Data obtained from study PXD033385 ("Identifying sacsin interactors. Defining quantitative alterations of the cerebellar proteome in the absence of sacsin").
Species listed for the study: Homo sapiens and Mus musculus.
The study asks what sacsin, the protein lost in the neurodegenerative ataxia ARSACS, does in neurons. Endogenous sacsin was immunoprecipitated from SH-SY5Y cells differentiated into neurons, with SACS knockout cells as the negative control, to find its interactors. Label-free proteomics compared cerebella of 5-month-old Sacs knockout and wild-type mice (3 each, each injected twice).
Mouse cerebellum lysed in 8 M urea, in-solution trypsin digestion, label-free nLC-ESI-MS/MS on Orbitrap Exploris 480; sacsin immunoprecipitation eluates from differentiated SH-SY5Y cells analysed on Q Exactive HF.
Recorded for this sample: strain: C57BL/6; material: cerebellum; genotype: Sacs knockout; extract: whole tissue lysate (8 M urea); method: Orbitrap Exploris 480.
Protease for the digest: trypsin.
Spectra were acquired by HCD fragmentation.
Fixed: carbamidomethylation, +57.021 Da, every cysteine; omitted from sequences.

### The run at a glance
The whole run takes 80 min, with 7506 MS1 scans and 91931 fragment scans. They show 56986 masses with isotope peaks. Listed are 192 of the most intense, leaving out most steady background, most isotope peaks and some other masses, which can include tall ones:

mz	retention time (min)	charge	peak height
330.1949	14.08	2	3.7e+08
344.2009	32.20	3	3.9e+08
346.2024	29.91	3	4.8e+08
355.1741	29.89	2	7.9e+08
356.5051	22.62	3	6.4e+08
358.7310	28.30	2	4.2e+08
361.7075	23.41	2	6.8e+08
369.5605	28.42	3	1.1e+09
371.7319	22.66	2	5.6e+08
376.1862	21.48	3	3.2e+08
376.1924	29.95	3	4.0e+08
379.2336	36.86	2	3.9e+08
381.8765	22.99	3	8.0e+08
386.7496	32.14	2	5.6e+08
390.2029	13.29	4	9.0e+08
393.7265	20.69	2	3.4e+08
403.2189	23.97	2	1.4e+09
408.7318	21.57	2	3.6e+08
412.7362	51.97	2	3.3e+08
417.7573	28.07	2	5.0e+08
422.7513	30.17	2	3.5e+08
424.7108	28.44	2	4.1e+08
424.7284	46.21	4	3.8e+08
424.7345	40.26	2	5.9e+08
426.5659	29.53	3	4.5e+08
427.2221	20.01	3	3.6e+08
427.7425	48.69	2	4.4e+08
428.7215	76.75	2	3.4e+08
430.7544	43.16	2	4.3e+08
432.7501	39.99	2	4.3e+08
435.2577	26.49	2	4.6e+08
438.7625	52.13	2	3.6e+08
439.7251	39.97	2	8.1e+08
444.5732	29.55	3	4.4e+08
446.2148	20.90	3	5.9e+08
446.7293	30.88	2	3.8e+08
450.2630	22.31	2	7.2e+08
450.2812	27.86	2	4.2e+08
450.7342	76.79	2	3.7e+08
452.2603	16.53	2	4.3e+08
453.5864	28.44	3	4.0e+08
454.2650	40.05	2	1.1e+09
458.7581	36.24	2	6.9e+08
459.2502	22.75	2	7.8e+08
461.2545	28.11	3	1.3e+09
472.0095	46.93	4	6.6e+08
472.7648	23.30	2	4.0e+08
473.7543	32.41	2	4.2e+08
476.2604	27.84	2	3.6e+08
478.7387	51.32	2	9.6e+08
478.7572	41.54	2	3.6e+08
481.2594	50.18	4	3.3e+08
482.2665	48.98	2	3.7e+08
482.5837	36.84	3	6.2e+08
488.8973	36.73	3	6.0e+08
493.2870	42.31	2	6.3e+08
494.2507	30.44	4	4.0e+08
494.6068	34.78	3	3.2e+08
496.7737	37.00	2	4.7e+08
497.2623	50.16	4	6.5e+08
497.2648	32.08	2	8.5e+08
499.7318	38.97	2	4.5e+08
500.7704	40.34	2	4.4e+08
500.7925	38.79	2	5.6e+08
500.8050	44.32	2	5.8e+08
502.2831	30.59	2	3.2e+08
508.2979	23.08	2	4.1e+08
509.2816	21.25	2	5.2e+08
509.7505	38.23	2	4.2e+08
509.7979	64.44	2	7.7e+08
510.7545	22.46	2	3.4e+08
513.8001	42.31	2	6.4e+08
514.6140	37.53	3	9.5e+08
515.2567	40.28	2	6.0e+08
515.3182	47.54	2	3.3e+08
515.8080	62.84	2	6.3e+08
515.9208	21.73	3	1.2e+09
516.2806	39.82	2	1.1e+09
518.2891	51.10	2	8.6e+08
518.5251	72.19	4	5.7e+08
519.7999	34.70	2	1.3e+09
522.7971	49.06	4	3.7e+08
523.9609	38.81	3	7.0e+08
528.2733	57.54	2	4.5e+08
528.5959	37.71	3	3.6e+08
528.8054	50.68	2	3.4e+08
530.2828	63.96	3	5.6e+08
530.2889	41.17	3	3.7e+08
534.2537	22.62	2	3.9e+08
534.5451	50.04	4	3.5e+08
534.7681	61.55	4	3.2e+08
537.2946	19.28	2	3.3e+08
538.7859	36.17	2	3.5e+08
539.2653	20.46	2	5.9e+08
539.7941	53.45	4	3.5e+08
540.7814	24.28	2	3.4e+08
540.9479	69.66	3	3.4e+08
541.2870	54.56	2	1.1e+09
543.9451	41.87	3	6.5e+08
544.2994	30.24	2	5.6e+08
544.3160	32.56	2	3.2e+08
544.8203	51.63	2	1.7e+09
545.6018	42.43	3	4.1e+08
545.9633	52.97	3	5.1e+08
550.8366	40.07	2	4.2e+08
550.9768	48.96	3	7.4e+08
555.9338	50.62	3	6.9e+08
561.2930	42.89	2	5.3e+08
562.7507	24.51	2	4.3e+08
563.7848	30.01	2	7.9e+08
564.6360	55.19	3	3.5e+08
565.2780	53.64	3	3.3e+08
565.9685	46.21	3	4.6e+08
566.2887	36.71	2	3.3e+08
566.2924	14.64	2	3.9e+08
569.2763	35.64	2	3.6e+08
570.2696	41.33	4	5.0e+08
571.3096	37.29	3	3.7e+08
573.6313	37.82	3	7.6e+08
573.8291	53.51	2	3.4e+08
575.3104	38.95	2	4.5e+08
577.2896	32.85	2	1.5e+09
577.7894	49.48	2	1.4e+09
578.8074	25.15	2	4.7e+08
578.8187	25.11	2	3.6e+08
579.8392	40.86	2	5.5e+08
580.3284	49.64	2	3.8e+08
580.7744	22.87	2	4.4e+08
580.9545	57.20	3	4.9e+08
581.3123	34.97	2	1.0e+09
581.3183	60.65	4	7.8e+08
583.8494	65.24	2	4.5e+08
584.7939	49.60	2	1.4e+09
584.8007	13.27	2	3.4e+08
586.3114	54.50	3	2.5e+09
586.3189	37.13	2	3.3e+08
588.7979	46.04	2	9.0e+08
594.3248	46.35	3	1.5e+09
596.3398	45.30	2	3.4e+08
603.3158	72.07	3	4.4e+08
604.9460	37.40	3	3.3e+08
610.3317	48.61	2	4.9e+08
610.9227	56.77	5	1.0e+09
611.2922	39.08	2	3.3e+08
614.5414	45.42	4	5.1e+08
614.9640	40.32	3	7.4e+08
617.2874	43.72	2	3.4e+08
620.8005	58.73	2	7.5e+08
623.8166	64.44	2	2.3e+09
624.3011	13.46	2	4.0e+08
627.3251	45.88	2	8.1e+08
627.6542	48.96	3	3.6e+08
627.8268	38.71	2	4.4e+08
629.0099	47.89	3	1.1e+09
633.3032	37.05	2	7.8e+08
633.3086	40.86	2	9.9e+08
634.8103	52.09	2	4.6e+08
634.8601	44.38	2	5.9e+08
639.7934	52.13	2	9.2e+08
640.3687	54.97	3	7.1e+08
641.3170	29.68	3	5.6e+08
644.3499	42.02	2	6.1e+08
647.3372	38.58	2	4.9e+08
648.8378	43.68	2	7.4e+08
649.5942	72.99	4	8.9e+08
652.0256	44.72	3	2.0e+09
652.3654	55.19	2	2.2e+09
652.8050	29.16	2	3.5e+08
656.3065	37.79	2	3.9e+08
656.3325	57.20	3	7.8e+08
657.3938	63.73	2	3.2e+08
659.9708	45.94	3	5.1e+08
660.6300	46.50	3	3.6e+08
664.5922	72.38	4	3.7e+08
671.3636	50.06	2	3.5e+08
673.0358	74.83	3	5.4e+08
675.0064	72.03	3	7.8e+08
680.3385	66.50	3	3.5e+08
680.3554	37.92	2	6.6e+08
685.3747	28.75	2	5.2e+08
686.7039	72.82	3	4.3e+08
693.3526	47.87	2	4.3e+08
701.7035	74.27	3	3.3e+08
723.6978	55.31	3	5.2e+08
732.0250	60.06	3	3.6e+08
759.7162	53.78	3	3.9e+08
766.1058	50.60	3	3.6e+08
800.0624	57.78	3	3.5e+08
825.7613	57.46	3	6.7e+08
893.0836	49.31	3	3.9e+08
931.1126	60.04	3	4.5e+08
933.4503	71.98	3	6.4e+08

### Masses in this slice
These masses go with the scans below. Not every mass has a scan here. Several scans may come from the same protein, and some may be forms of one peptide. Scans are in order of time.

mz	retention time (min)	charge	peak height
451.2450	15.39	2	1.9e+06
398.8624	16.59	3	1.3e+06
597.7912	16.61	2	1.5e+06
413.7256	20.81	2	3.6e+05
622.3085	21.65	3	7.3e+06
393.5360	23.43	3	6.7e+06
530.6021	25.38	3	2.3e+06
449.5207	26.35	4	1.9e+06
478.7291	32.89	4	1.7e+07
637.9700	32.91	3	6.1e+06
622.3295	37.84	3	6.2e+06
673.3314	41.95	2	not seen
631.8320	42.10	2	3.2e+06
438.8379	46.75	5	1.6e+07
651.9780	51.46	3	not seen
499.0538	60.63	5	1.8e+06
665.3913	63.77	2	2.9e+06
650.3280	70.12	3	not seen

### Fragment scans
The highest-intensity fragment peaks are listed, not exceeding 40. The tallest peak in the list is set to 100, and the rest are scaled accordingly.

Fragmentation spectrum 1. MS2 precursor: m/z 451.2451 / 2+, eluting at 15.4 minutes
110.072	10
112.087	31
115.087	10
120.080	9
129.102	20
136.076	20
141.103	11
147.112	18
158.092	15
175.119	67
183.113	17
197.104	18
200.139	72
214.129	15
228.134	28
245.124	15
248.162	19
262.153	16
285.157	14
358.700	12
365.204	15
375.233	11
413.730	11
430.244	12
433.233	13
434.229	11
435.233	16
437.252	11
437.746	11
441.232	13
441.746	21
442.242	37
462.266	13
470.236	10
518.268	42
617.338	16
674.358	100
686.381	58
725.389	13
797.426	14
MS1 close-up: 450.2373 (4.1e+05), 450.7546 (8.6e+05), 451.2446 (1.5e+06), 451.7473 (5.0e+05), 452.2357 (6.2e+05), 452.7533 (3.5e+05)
Annotated peaks: 175.119 y1 +R | 518.268 y5 | 617.338 y6 +V | 674.358 y7 +G | 228.134 b2 +NL | 285.157 b3 +G | 158.092 y1-NH3 | 214.129 y2-H2O | 200.139 a2 | 442.242 precursor-H2O^2 | 112.087 Imm-R-NH3
Interpretation: NLGVSAQGR
Match probability: 98%
From: Uncharacterized protein C6orf47 homolog (D17h6s53e, Q9Z1R4)

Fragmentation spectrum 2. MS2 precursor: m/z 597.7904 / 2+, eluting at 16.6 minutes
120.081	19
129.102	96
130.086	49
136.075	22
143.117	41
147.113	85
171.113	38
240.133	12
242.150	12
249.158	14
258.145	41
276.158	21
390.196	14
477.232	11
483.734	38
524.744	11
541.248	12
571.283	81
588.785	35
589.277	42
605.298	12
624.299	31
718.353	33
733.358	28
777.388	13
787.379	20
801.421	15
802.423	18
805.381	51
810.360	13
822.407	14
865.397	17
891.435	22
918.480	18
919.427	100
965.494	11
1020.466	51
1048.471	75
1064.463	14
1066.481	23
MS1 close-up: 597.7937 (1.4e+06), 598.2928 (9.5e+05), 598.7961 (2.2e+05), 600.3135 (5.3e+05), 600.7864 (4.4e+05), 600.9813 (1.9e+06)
Annotated peaks: 147.113 y1 +K | 276.158 y2 +E | 390.196 y3 +N | 477.232 y4 +S | 624.299 y5 +F | 810.360 y7 +AD | 483.734 y8^2 +R | 541.248 y9^2 +D | 571.283 b5 | 718.353 b6 +F | 805.381 b7 +S | 919.427 b8 +N | 1048.471 b9 +E | 524.744 b9^2 | 129.102 y1-H2O | 130.086 y1-NH3 | 258.145 y2-H2O | 1064.463 y9-NH3 | 787.379 b7-H2O | 777.388 a7 | 891.435 a8 | 588.785 precursor-H2O^2 | 589.277 precursor-NH3^2 | 120.081 Imm-F
Interpretation: IDRADFSNEK
Match probability: 99%
From: Acylphosphatase-2 (Acyp2, P56375)

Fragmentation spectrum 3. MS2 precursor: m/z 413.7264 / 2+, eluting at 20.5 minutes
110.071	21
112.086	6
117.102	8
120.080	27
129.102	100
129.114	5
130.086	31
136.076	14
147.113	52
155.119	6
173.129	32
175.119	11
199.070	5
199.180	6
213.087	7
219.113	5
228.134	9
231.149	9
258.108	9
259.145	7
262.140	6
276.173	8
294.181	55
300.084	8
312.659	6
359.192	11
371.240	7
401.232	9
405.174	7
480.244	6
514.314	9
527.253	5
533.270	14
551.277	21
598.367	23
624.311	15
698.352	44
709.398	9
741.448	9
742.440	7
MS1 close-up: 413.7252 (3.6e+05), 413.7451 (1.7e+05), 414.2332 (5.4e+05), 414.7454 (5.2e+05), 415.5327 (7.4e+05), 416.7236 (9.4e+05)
Annotated peaks: 147.113 y1 +K | 294.181 y2 +F | 480.244 y4 +AD | 551.277 y5 +A | 698.352 y6 +F | 276.173 b2 +KF | 533.270 b5 +AAD | 129.102 y1-H2O | 130.086 y1-NH3 | 259.145 b2-NH3 | 219.113 int(FA) | 258.108 int(AAD) | 405.174 int(FAAD) | 120.080 Imm-F
Interpretation: KFAADFK
Match probability: 99%
From: Inositol polyphosphate 1-phosphatase (Inpp1, P49442)

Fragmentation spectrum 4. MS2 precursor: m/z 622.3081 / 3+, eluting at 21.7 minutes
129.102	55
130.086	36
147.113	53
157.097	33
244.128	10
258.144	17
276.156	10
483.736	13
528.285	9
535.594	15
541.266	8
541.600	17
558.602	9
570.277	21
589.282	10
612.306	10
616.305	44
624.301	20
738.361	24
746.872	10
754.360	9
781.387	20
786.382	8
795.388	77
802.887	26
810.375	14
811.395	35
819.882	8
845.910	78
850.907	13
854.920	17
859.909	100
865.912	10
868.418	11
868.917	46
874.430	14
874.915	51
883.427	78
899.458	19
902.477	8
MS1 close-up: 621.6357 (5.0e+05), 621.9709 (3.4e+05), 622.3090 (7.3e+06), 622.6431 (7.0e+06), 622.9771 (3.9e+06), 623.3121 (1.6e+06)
Relative to scan 2, the neutral mass is about 670.34 Da heavier. Shared peaks include scan 2's y1, y2, y5 and y8^2. Moved by the same mass, divided by the ion's charge: scan 2's b9^2 to 859.909 (b16^2 here).
Annotated peaks: 147.113 y1 +K | 276.156 y2 +E | 624.301 y5 +FSN | 483.736 y8^2 +RAD | 811.395 y14^2 | 541.266 y14^3 | 854.920 y15^2 +S | 570.277 y15^3 | 883.427 y16^2 +G | 157.097 b2 +VG | 244.128 b3 +S | 899.458 b9 | 528.285 b10^2 +R | 738.361 b14^2 | 795.388 b15^2 +N | 859.909 b16^2 +E | 130.086 y1-NH3 | 258.144 y2-H2O | 589.282 y10-NH3^2 | 754.360 y13-NH3^2 | 802.887 y14-NH3^2 | 845.910 y15-H2O^2 | 874.430 y16-H2O^2 | 874.915 y16-NH3^2 | 612.306 b12-H2O^2 | 786.382 b15-H2O^2 | 850.907 b16-H2O^2 | 129.102 a2 | 616.305 precursor-H2O^3
Interpretation: VGSPSSRIDRADFSNEK
Match probability: 99%
From: Acylphosphatase-2 (Acyp2, P56375)

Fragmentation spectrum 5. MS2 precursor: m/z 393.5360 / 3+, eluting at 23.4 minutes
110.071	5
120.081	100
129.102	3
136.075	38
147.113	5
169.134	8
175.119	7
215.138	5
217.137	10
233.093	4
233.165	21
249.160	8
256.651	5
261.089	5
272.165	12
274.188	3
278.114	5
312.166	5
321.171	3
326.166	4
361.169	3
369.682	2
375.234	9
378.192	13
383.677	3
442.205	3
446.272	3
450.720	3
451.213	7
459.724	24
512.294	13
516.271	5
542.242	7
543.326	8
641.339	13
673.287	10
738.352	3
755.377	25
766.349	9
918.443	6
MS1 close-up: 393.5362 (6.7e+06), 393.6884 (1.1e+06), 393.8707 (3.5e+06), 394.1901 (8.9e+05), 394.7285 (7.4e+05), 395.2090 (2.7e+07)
Annotated peaks: 175.119 y1 +R | 274.188 y2 +V | 375.234 y3 +T | 512.294 y4 +H | 256.651 y4^2 | 641.339 y5 +E | 321.171 y5^2 | 755.377 y6 +N | 378.192 y6^2 | 918.443 y7 +Y | 459.724 y7^2 | 516.271 y8^2 +L | 312.166 y5-H2O^2 | 738.352 y6-NH3 | 369.682 y6-NH3^2 | 450.720 y7-H2O^2 | 451.213 y7-NH3^2 | 233.165 a2 | 278.114 int(YN) | 110.071 Imm-H | 120.081 Imm-F | 136.075 Imm-Y
Interpretation: FLYNEHTVR
Match probability: 99%
From: Isoleucine--tRNA ligase, cytoplasmic (Iars1, Q8BU30)

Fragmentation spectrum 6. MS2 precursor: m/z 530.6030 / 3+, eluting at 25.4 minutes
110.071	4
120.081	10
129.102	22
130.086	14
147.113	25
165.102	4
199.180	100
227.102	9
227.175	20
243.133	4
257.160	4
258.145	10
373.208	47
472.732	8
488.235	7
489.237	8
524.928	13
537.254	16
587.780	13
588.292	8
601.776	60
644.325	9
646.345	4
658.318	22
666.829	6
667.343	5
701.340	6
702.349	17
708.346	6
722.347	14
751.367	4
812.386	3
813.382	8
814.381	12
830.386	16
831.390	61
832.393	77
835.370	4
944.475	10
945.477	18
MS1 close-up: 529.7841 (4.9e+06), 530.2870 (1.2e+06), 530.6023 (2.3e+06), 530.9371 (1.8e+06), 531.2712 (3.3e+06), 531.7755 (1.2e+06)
Annotated peaks: 147.113 y1 +K | 646.345 y5 | 472.732 b7^2 | 537.254 b8^2 +E | 601.776 b9^2 +E | 658.318 b10^2 +L | 722.347 b11^2 +Q | 129.102 y1-H2O | 130.086 y1-NH3 | 257.160 y2-H2O | 258.145 y2-NH3 | 708.346 y11-H2O^2 | 667.343 b5-NH3 | 524.928 precursor-NH3^3
Interpretation: RRIEEMEEELQK
Match probability: 90%
From: Transport and Golgi organization protein 1 homolog (Mia3, Q8BI84)

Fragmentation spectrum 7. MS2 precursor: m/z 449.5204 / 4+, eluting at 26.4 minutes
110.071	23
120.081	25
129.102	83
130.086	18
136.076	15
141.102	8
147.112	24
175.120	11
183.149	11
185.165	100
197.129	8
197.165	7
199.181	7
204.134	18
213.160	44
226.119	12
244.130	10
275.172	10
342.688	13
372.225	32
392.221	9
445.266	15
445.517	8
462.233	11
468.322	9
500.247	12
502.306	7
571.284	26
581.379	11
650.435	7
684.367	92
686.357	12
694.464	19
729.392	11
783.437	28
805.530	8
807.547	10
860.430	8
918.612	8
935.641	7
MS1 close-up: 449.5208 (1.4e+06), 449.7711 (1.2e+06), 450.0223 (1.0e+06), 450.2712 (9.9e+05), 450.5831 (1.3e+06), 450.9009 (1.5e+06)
Annotated peaks: 147.112 y1 +K | 204.134 y2 +G | 275.172 y3 +A | 372.225 y4 +P | 729.392 y7 +NDK | 860.430 y8 +M | 935.641 b8 | 468.322 b8^2 | 129.102 y1-H2O | 130.086 y1-NH3 | 805.530 b7-NH3 | 918.612 b8-NH3 | 445.266 precursor-NH3^4 | 226.119 int(PAG) | 445.517 precursor-NH3^4 13C
Interpretation: KITRPLLLMNDKPAGK
Match probability: 90%
From: Copine-2 (Cpne2, P59108)

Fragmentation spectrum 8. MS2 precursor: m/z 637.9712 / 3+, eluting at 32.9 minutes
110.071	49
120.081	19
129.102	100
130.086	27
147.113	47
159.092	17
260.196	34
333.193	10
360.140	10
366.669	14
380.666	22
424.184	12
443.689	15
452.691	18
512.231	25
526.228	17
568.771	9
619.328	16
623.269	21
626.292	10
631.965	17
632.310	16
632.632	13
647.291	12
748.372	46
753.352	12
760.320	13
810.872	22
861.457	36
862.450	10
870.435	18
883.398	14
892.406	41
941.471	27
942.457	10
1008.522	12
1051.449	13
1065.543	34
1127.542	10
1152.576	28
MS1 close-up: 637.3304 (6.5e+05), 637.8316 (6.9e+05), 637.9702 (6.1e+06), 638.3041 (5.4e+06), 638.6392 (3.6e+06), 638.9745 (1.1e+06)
Annotated peaks: 147.113 y1 +K | 260.196 y2 +L | 619.328 y5 +TEE | 748.372 y6 +E | 861.457 y7 +I | 1008.522 y8 +F | 1065.543 y9 +G | 1152.576 y10 +S | 753.352 y13^2 +TDH | 810.872 y14^2 +D | 892.406 y15^2 +Y | 623.269 b5 | 760.320 b6 +H | 380.666 b6^2 | 424.184 b7^2 +S | 452.691 b8^2 +G | 1051.449 b9 +F | 526.228 b9^2 | 647.291 b11^2 +IE | 883.398 b15^2 | 129.102 y1-H2O | 130.086 y1-NH3 | 443.689 b8-H2O^2 | 631.965 precursor-H2O^3 | 360.140 int(ETE) | 110.071 Imm-H | 120.081 Imm-F
Interpretation: KYDTDHSGFIETEELK
Match probability: 99%
From: Calbindin (Calb1, P12658)

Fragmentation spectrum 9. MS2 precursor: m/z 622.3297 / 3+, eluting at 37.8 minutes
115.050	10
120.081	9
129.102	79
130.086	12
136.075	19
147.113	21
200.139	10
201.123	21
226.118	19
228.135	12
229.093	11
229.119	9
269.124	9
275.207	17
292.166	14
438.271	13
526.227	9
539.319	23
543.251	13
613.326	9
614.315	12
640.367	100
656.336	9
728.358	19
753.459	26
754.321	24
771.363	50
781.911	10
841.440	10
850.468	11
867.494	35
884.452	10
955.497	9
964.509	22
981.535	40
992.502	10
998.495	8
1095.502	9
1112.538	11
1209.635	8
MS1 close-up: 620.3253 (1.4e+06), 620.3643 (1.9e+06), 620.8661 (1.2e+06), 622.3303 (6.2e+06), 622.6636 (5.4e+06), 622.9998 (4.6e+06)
Annotated peaks: 147.113 y1 +K | 275.207 y2 +K | 438.271 y3 +Y | 539.319 y4 +T | 640.367 y5 +T | 867.494 y7 +NI | 981.535 y8 +N | 543.251 b4 | 656.336 b5 +L | 771.363 b6 +D | 884.452 b7 +I | 998.495 b8 +N | 1112.538 b9 +N | 129.102 y1-H2O | 130.086 y1-NH3 | 850.468 y7-NH3 | 964.509 y8-NH3 | 781.911 y13-NH3^2 | 269.124 b2-NH3 | 526.227 b4-NH3 | 1095.502 b9-NH3 | 200.139 int(IN-CO) | 201.123 int(LD-CO) | 228.135 int(IN) | 229.093 int(NN) | 229.119 int(LD) | 292.166 int(YK) | 136.075 Imm-Y
Interpretation: [Carbamyl]-NKQELDINNITTYKK
Match probability: 85%
From: Calbindin (Calb1, P12658)

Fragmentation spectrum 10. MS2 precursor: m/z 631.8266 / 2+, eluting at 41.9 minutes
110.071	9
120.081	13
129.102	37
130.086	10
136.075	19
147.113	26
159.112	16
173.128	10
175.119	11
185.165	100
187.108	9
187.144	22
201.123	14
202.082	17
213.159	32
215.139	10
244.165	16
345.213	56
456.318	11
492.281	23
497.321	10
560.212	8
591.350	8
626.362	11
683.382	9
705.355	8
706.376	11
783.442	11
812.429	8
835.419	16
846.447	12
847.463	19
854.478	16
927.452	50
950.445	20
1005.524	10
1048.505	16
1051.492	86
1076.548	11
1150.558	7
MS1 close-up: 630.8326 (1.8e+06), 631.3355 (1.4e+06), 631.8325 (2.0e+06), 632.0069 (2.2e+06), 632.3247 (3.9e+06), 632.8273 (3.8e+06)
Annotated peaks: 147.113 y1 +K | 1005.524 y9 | 1076.548 y10 +A | 187.108 b2 +SV | 129.102 y1-H2O | 130.086 y1-NH3 | 159.112 a2
Interpretation: SVAELEELSGTK
Match probability: 60%
From: Isoleucine--tRNA ligase, cytoplasmic (Iars1, Q8BU30), if the peptide is right

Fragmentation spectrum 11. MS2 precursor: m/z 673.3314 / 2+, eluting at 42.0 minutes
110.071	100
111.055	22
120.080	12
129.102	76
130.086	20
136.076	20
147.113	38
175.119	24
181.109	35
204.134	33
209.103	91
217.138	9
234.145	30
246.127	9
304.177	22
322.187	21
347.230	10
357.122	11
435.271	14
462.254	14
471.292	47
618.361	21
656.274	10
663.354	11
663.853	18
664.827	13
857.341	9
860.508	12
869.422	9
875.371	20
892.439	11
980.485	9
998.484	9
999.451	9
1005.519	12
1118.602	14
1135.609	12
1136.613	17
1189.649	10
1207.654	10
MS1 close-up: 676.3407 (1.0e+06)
Annotated peaks: 147.113 y1 +K | 204.134 y2 +G | 471.292 y5 +PGL | 618.361 y6 +F | 357.122 b3 +[Gln->pyro-Glu]-QNM | 875.371 b7 | 129.102 y1-H2O | 130.086 y1-NH3 | 120.080 Imm-F
Interpretation: [Gln->pyro-Glu]-QNMENKFPGLGK
Match probability: 99%
From: Inositol polyphosphate 1-phosphatase (Inpp1, P49442)

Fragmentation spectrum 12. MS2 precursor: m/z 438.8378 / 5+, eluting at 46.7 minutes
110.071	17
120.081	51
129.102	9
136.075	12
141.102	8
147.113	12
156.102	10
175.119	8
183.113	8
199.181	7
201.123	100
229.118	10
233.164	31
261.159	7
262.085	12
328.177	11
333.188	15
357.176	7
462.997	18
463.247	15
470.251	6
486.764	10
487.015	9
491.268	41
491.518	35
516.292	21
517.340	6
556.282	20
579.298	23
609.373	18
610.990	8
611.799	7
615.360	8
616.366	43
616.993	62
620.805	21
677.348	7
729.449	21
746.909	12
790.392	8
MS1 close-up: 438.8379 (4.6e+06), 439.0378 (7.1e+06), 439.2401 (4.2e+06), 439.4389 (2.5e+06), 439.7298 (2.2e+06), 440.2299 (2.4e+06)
Annotated peaks: 175.119 y1 +R | 333.188 y3 +SA | 470.251 y4 +H | 328.177 y8^3 | 556.282 y9^2 +E | 620.805 y10^2 +E | 677.348 y11^2 +L | 790.392 y13^2 +PE | 579.298 y14^3 +R | 616.993 y15^3 +L | 229.118 b2 +DI | 611.799 y10-H2O^2 | 201.123 a2 | 110.071 Imm-H
Interpretation: DILLRPELEELRNEHSAR
Match probability: 99%
From: NADH-cytochrome b5 reductase 3 (Cyb5r3, Q9DCN2)

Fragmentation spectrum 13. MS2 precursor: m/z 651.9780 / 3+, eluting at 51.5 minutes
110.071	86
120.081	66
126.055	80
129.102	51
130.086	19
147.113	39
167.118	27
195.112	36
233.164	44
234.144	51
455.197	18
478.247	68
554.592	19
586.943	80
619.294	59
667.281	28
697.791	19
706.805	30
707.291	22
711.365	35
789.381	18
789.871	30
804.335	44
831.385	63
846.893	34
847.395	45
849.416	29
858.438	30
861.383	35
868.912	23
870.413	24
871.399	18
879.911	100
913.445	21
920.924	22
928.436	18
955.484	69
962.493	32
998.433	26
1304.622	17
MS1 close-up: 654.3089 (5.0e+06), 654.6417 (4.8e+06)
Annotated peaks: 849.416 y7 | 962.493 y8 +L | 789.871 y14^2 | 847.395 y15^2 +D | 920.924 y16^2 +F | 789.381 b14^2 | 233.164 a2 | 120.081 Imm-F
Interpretation: LFDSN[Deamidated]NDGKLELTEMAR
Match probability: 40%
Other candidates: LFDSNN[Deamidated]DGKLELTEMAR 35%
From: Calbindin (Calb1, P12658), if the peptide is right

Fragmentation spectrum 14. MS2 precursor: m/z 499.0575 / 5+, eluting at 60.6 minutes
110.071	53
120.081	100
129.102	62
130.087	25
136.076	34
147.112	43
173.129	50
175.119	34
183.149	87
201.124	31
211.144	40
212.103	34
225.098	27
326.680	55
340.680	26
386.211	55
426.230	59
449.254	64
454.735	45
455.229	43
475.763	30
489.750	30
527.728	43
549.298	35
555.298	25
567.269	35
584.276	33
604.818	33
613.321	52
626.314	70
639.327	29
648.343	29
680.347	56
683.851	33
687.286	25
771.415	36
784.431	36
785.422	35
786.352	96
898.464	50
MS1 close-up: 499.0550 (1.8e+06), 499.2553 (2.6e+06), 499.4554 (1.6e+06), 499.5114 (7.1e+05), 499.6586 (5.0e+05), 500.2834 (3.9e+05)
Annotated peaks: 175.119 y1 +R | 426.230 y6^2 | 475.763 y7^2 +V | 549.298 y8^2 +F | 613.321 y9^2 +Q | 225.098 b2 +SH | 527.728 b10^2 | 584.276 b11^2 +I | 604.818 y9-NH3^2 | 110.071 Imm-H | 120.081 Imm-F
Interpretation: SHTGEEAARDIVQFVPFREFR
Match probability: 90%
From: Copine-2 (Cpne2, P59108)

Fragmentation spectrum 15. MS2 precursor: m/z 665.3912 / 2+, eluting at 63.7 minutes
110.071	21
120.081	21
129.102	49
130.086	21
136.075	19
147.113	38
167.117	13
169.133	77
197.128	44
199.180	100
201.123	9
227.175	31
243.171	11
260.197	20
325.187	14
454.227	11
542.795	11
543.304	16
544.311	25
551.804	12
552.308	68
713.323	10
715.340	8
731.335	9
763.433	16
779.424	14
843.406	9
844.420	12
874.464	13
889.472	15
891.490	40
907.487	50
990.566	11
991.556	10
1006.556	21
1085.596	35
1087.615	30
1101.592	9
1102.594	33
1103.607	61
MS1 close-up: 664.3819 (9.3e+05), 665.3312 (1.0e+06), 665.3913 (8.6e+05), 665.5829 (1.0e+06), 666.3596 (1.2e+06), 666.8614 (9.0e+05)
Annotated peaks: 147.113 y1 +K | 260.197 y2 +L | 763.433 y6 | 891.490 y7 +Q | 990.566 y8 +V | 1103.607 y9 +P[Oxidation] | 552.308 y9^2 | 227.175 b2 +LL | 129.102 y1-H2O | 130.086 y1-NH3 | 243.171 y2-NH3 | 874.464 y7-NH3 | 1085.596 y9-H2O | 543.304 y9-H2O^2 | 199.180 a2 | 731.335 int(P[Oxidation]VQENF) | 120.081 Imm-F
Interpretation: LLP[Oxidation]VQENFLLK
Match probability: 70%
From: Calbindin (Calb1, P12658) (or a close relative), if the peptide is right

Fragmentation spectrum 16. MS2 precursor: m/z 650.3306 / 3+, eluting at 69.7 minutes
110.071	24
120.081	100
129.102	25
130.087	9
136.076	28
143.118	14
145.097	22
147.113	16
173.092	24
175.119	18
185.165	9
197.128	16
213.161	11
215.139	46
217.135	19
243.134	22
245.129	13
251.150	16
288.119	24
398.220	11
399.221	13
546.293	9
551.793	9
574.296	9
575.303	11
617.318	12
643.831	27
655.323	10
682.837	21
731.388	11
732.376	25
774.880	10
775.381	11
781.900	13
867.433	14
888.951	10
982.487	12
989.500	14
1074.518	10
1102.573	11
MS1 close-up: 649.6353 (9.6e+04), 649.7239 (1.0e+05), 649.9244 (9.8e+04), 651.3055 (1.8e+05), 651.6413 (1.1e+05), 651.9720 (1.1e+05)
Annotated peaks: 175.119 y1 +R | 574.296 y5 | 989.500 y9 | 1102.573 y10 +L | 551.793 y10^2 | 617.318 y11^2 +M | 682.837 y12^2 +M | 732.376 y13^2 +V | 781.900 y14^2 +V | 888.951 y16^2 +DV | 173.092 b2 +TA | 288.119 b3 +D | 145.097 a2
Interpretation: TADVVVMMLDATKGDVQR
Match probability: 99%
From: Developmentally-regulated GTP-binding protein 2 (Drg2, Q9QXB9)

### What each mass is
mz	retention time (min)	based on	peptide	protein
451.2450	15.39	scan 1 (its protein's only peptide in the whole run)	NLGVSAQGR	D17h6s53e (rests on one peptide)
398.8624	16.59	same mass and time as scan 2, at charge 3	IDRADFSNEK	Acyp2
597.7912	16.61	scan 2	IDRADFSNEK	Acyp2
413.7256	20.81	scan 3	KFAADFK	Inpp1
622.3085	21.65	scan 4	VGSPSSRIDRADFSNEK	Acyp2
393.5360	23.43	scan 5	FLYNEHTVR	Iars1
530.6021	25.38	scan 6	RRIEEMEEELQK	Mia3
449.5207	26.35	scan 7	KITRPLLLMNDKPAGK	Cpne2
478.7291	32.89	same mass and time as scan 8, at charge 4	KYDTDHSGFIETEELK	Calb1
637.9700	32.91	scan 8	KYDTDHSGFIETEELK	Calb1
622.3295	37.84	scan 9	[Carbamyl]-NKQELDINNITTYKK	Calb1
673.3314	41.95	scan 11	[Gln->pyro-Glu]-QNMENKFPGLGK	Inpp1
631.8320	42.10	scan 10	SVAELEELSGTK (uncertain)	Iars1, if the peptide is right
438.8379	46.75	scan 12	DILLRPELEELRNEHSAR	Cyb5r3
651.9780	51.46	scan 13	LFDSN[Deamidated]NDGKLELTEMAR (only a guess)	Calb1, if the peptide is right
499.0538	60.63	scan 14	SHTGEEAARDIVQFVPFREFR	Cpne2
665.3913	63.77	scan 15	LLP[Oxidation]VQENFLLK (uncertain)	Calb1 (or a close relative), if the peptide is right
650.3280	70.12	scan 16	TADVVVMMLDATKGDVQR	Drg2

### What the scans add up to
- Scans 2 and 4: 2 peptides of Acylphosphatase-2 (Acyp2, P56375). These scans cover residues 76-92 of its 106 residues.
- Scans 3 and 11: 2 peptides of Inositol polyphosphate 1-phosphatase (Inpp1, P49442). These scans cover residues 44-50 and 63-74 of its 396 residues.
- Scans 7 and 14: 2 peptides of Copine-2 (Cpne2, P59108). These scans cover residues 126-141 and 492-512 of its 548 residues.
- Scans 8 and 9: 2 peptides of Calbindin (Calb1, P12658). These scans cover residues 109-124 and 222-236 of its 261 residues. Scans 13 and 15 may belong here too.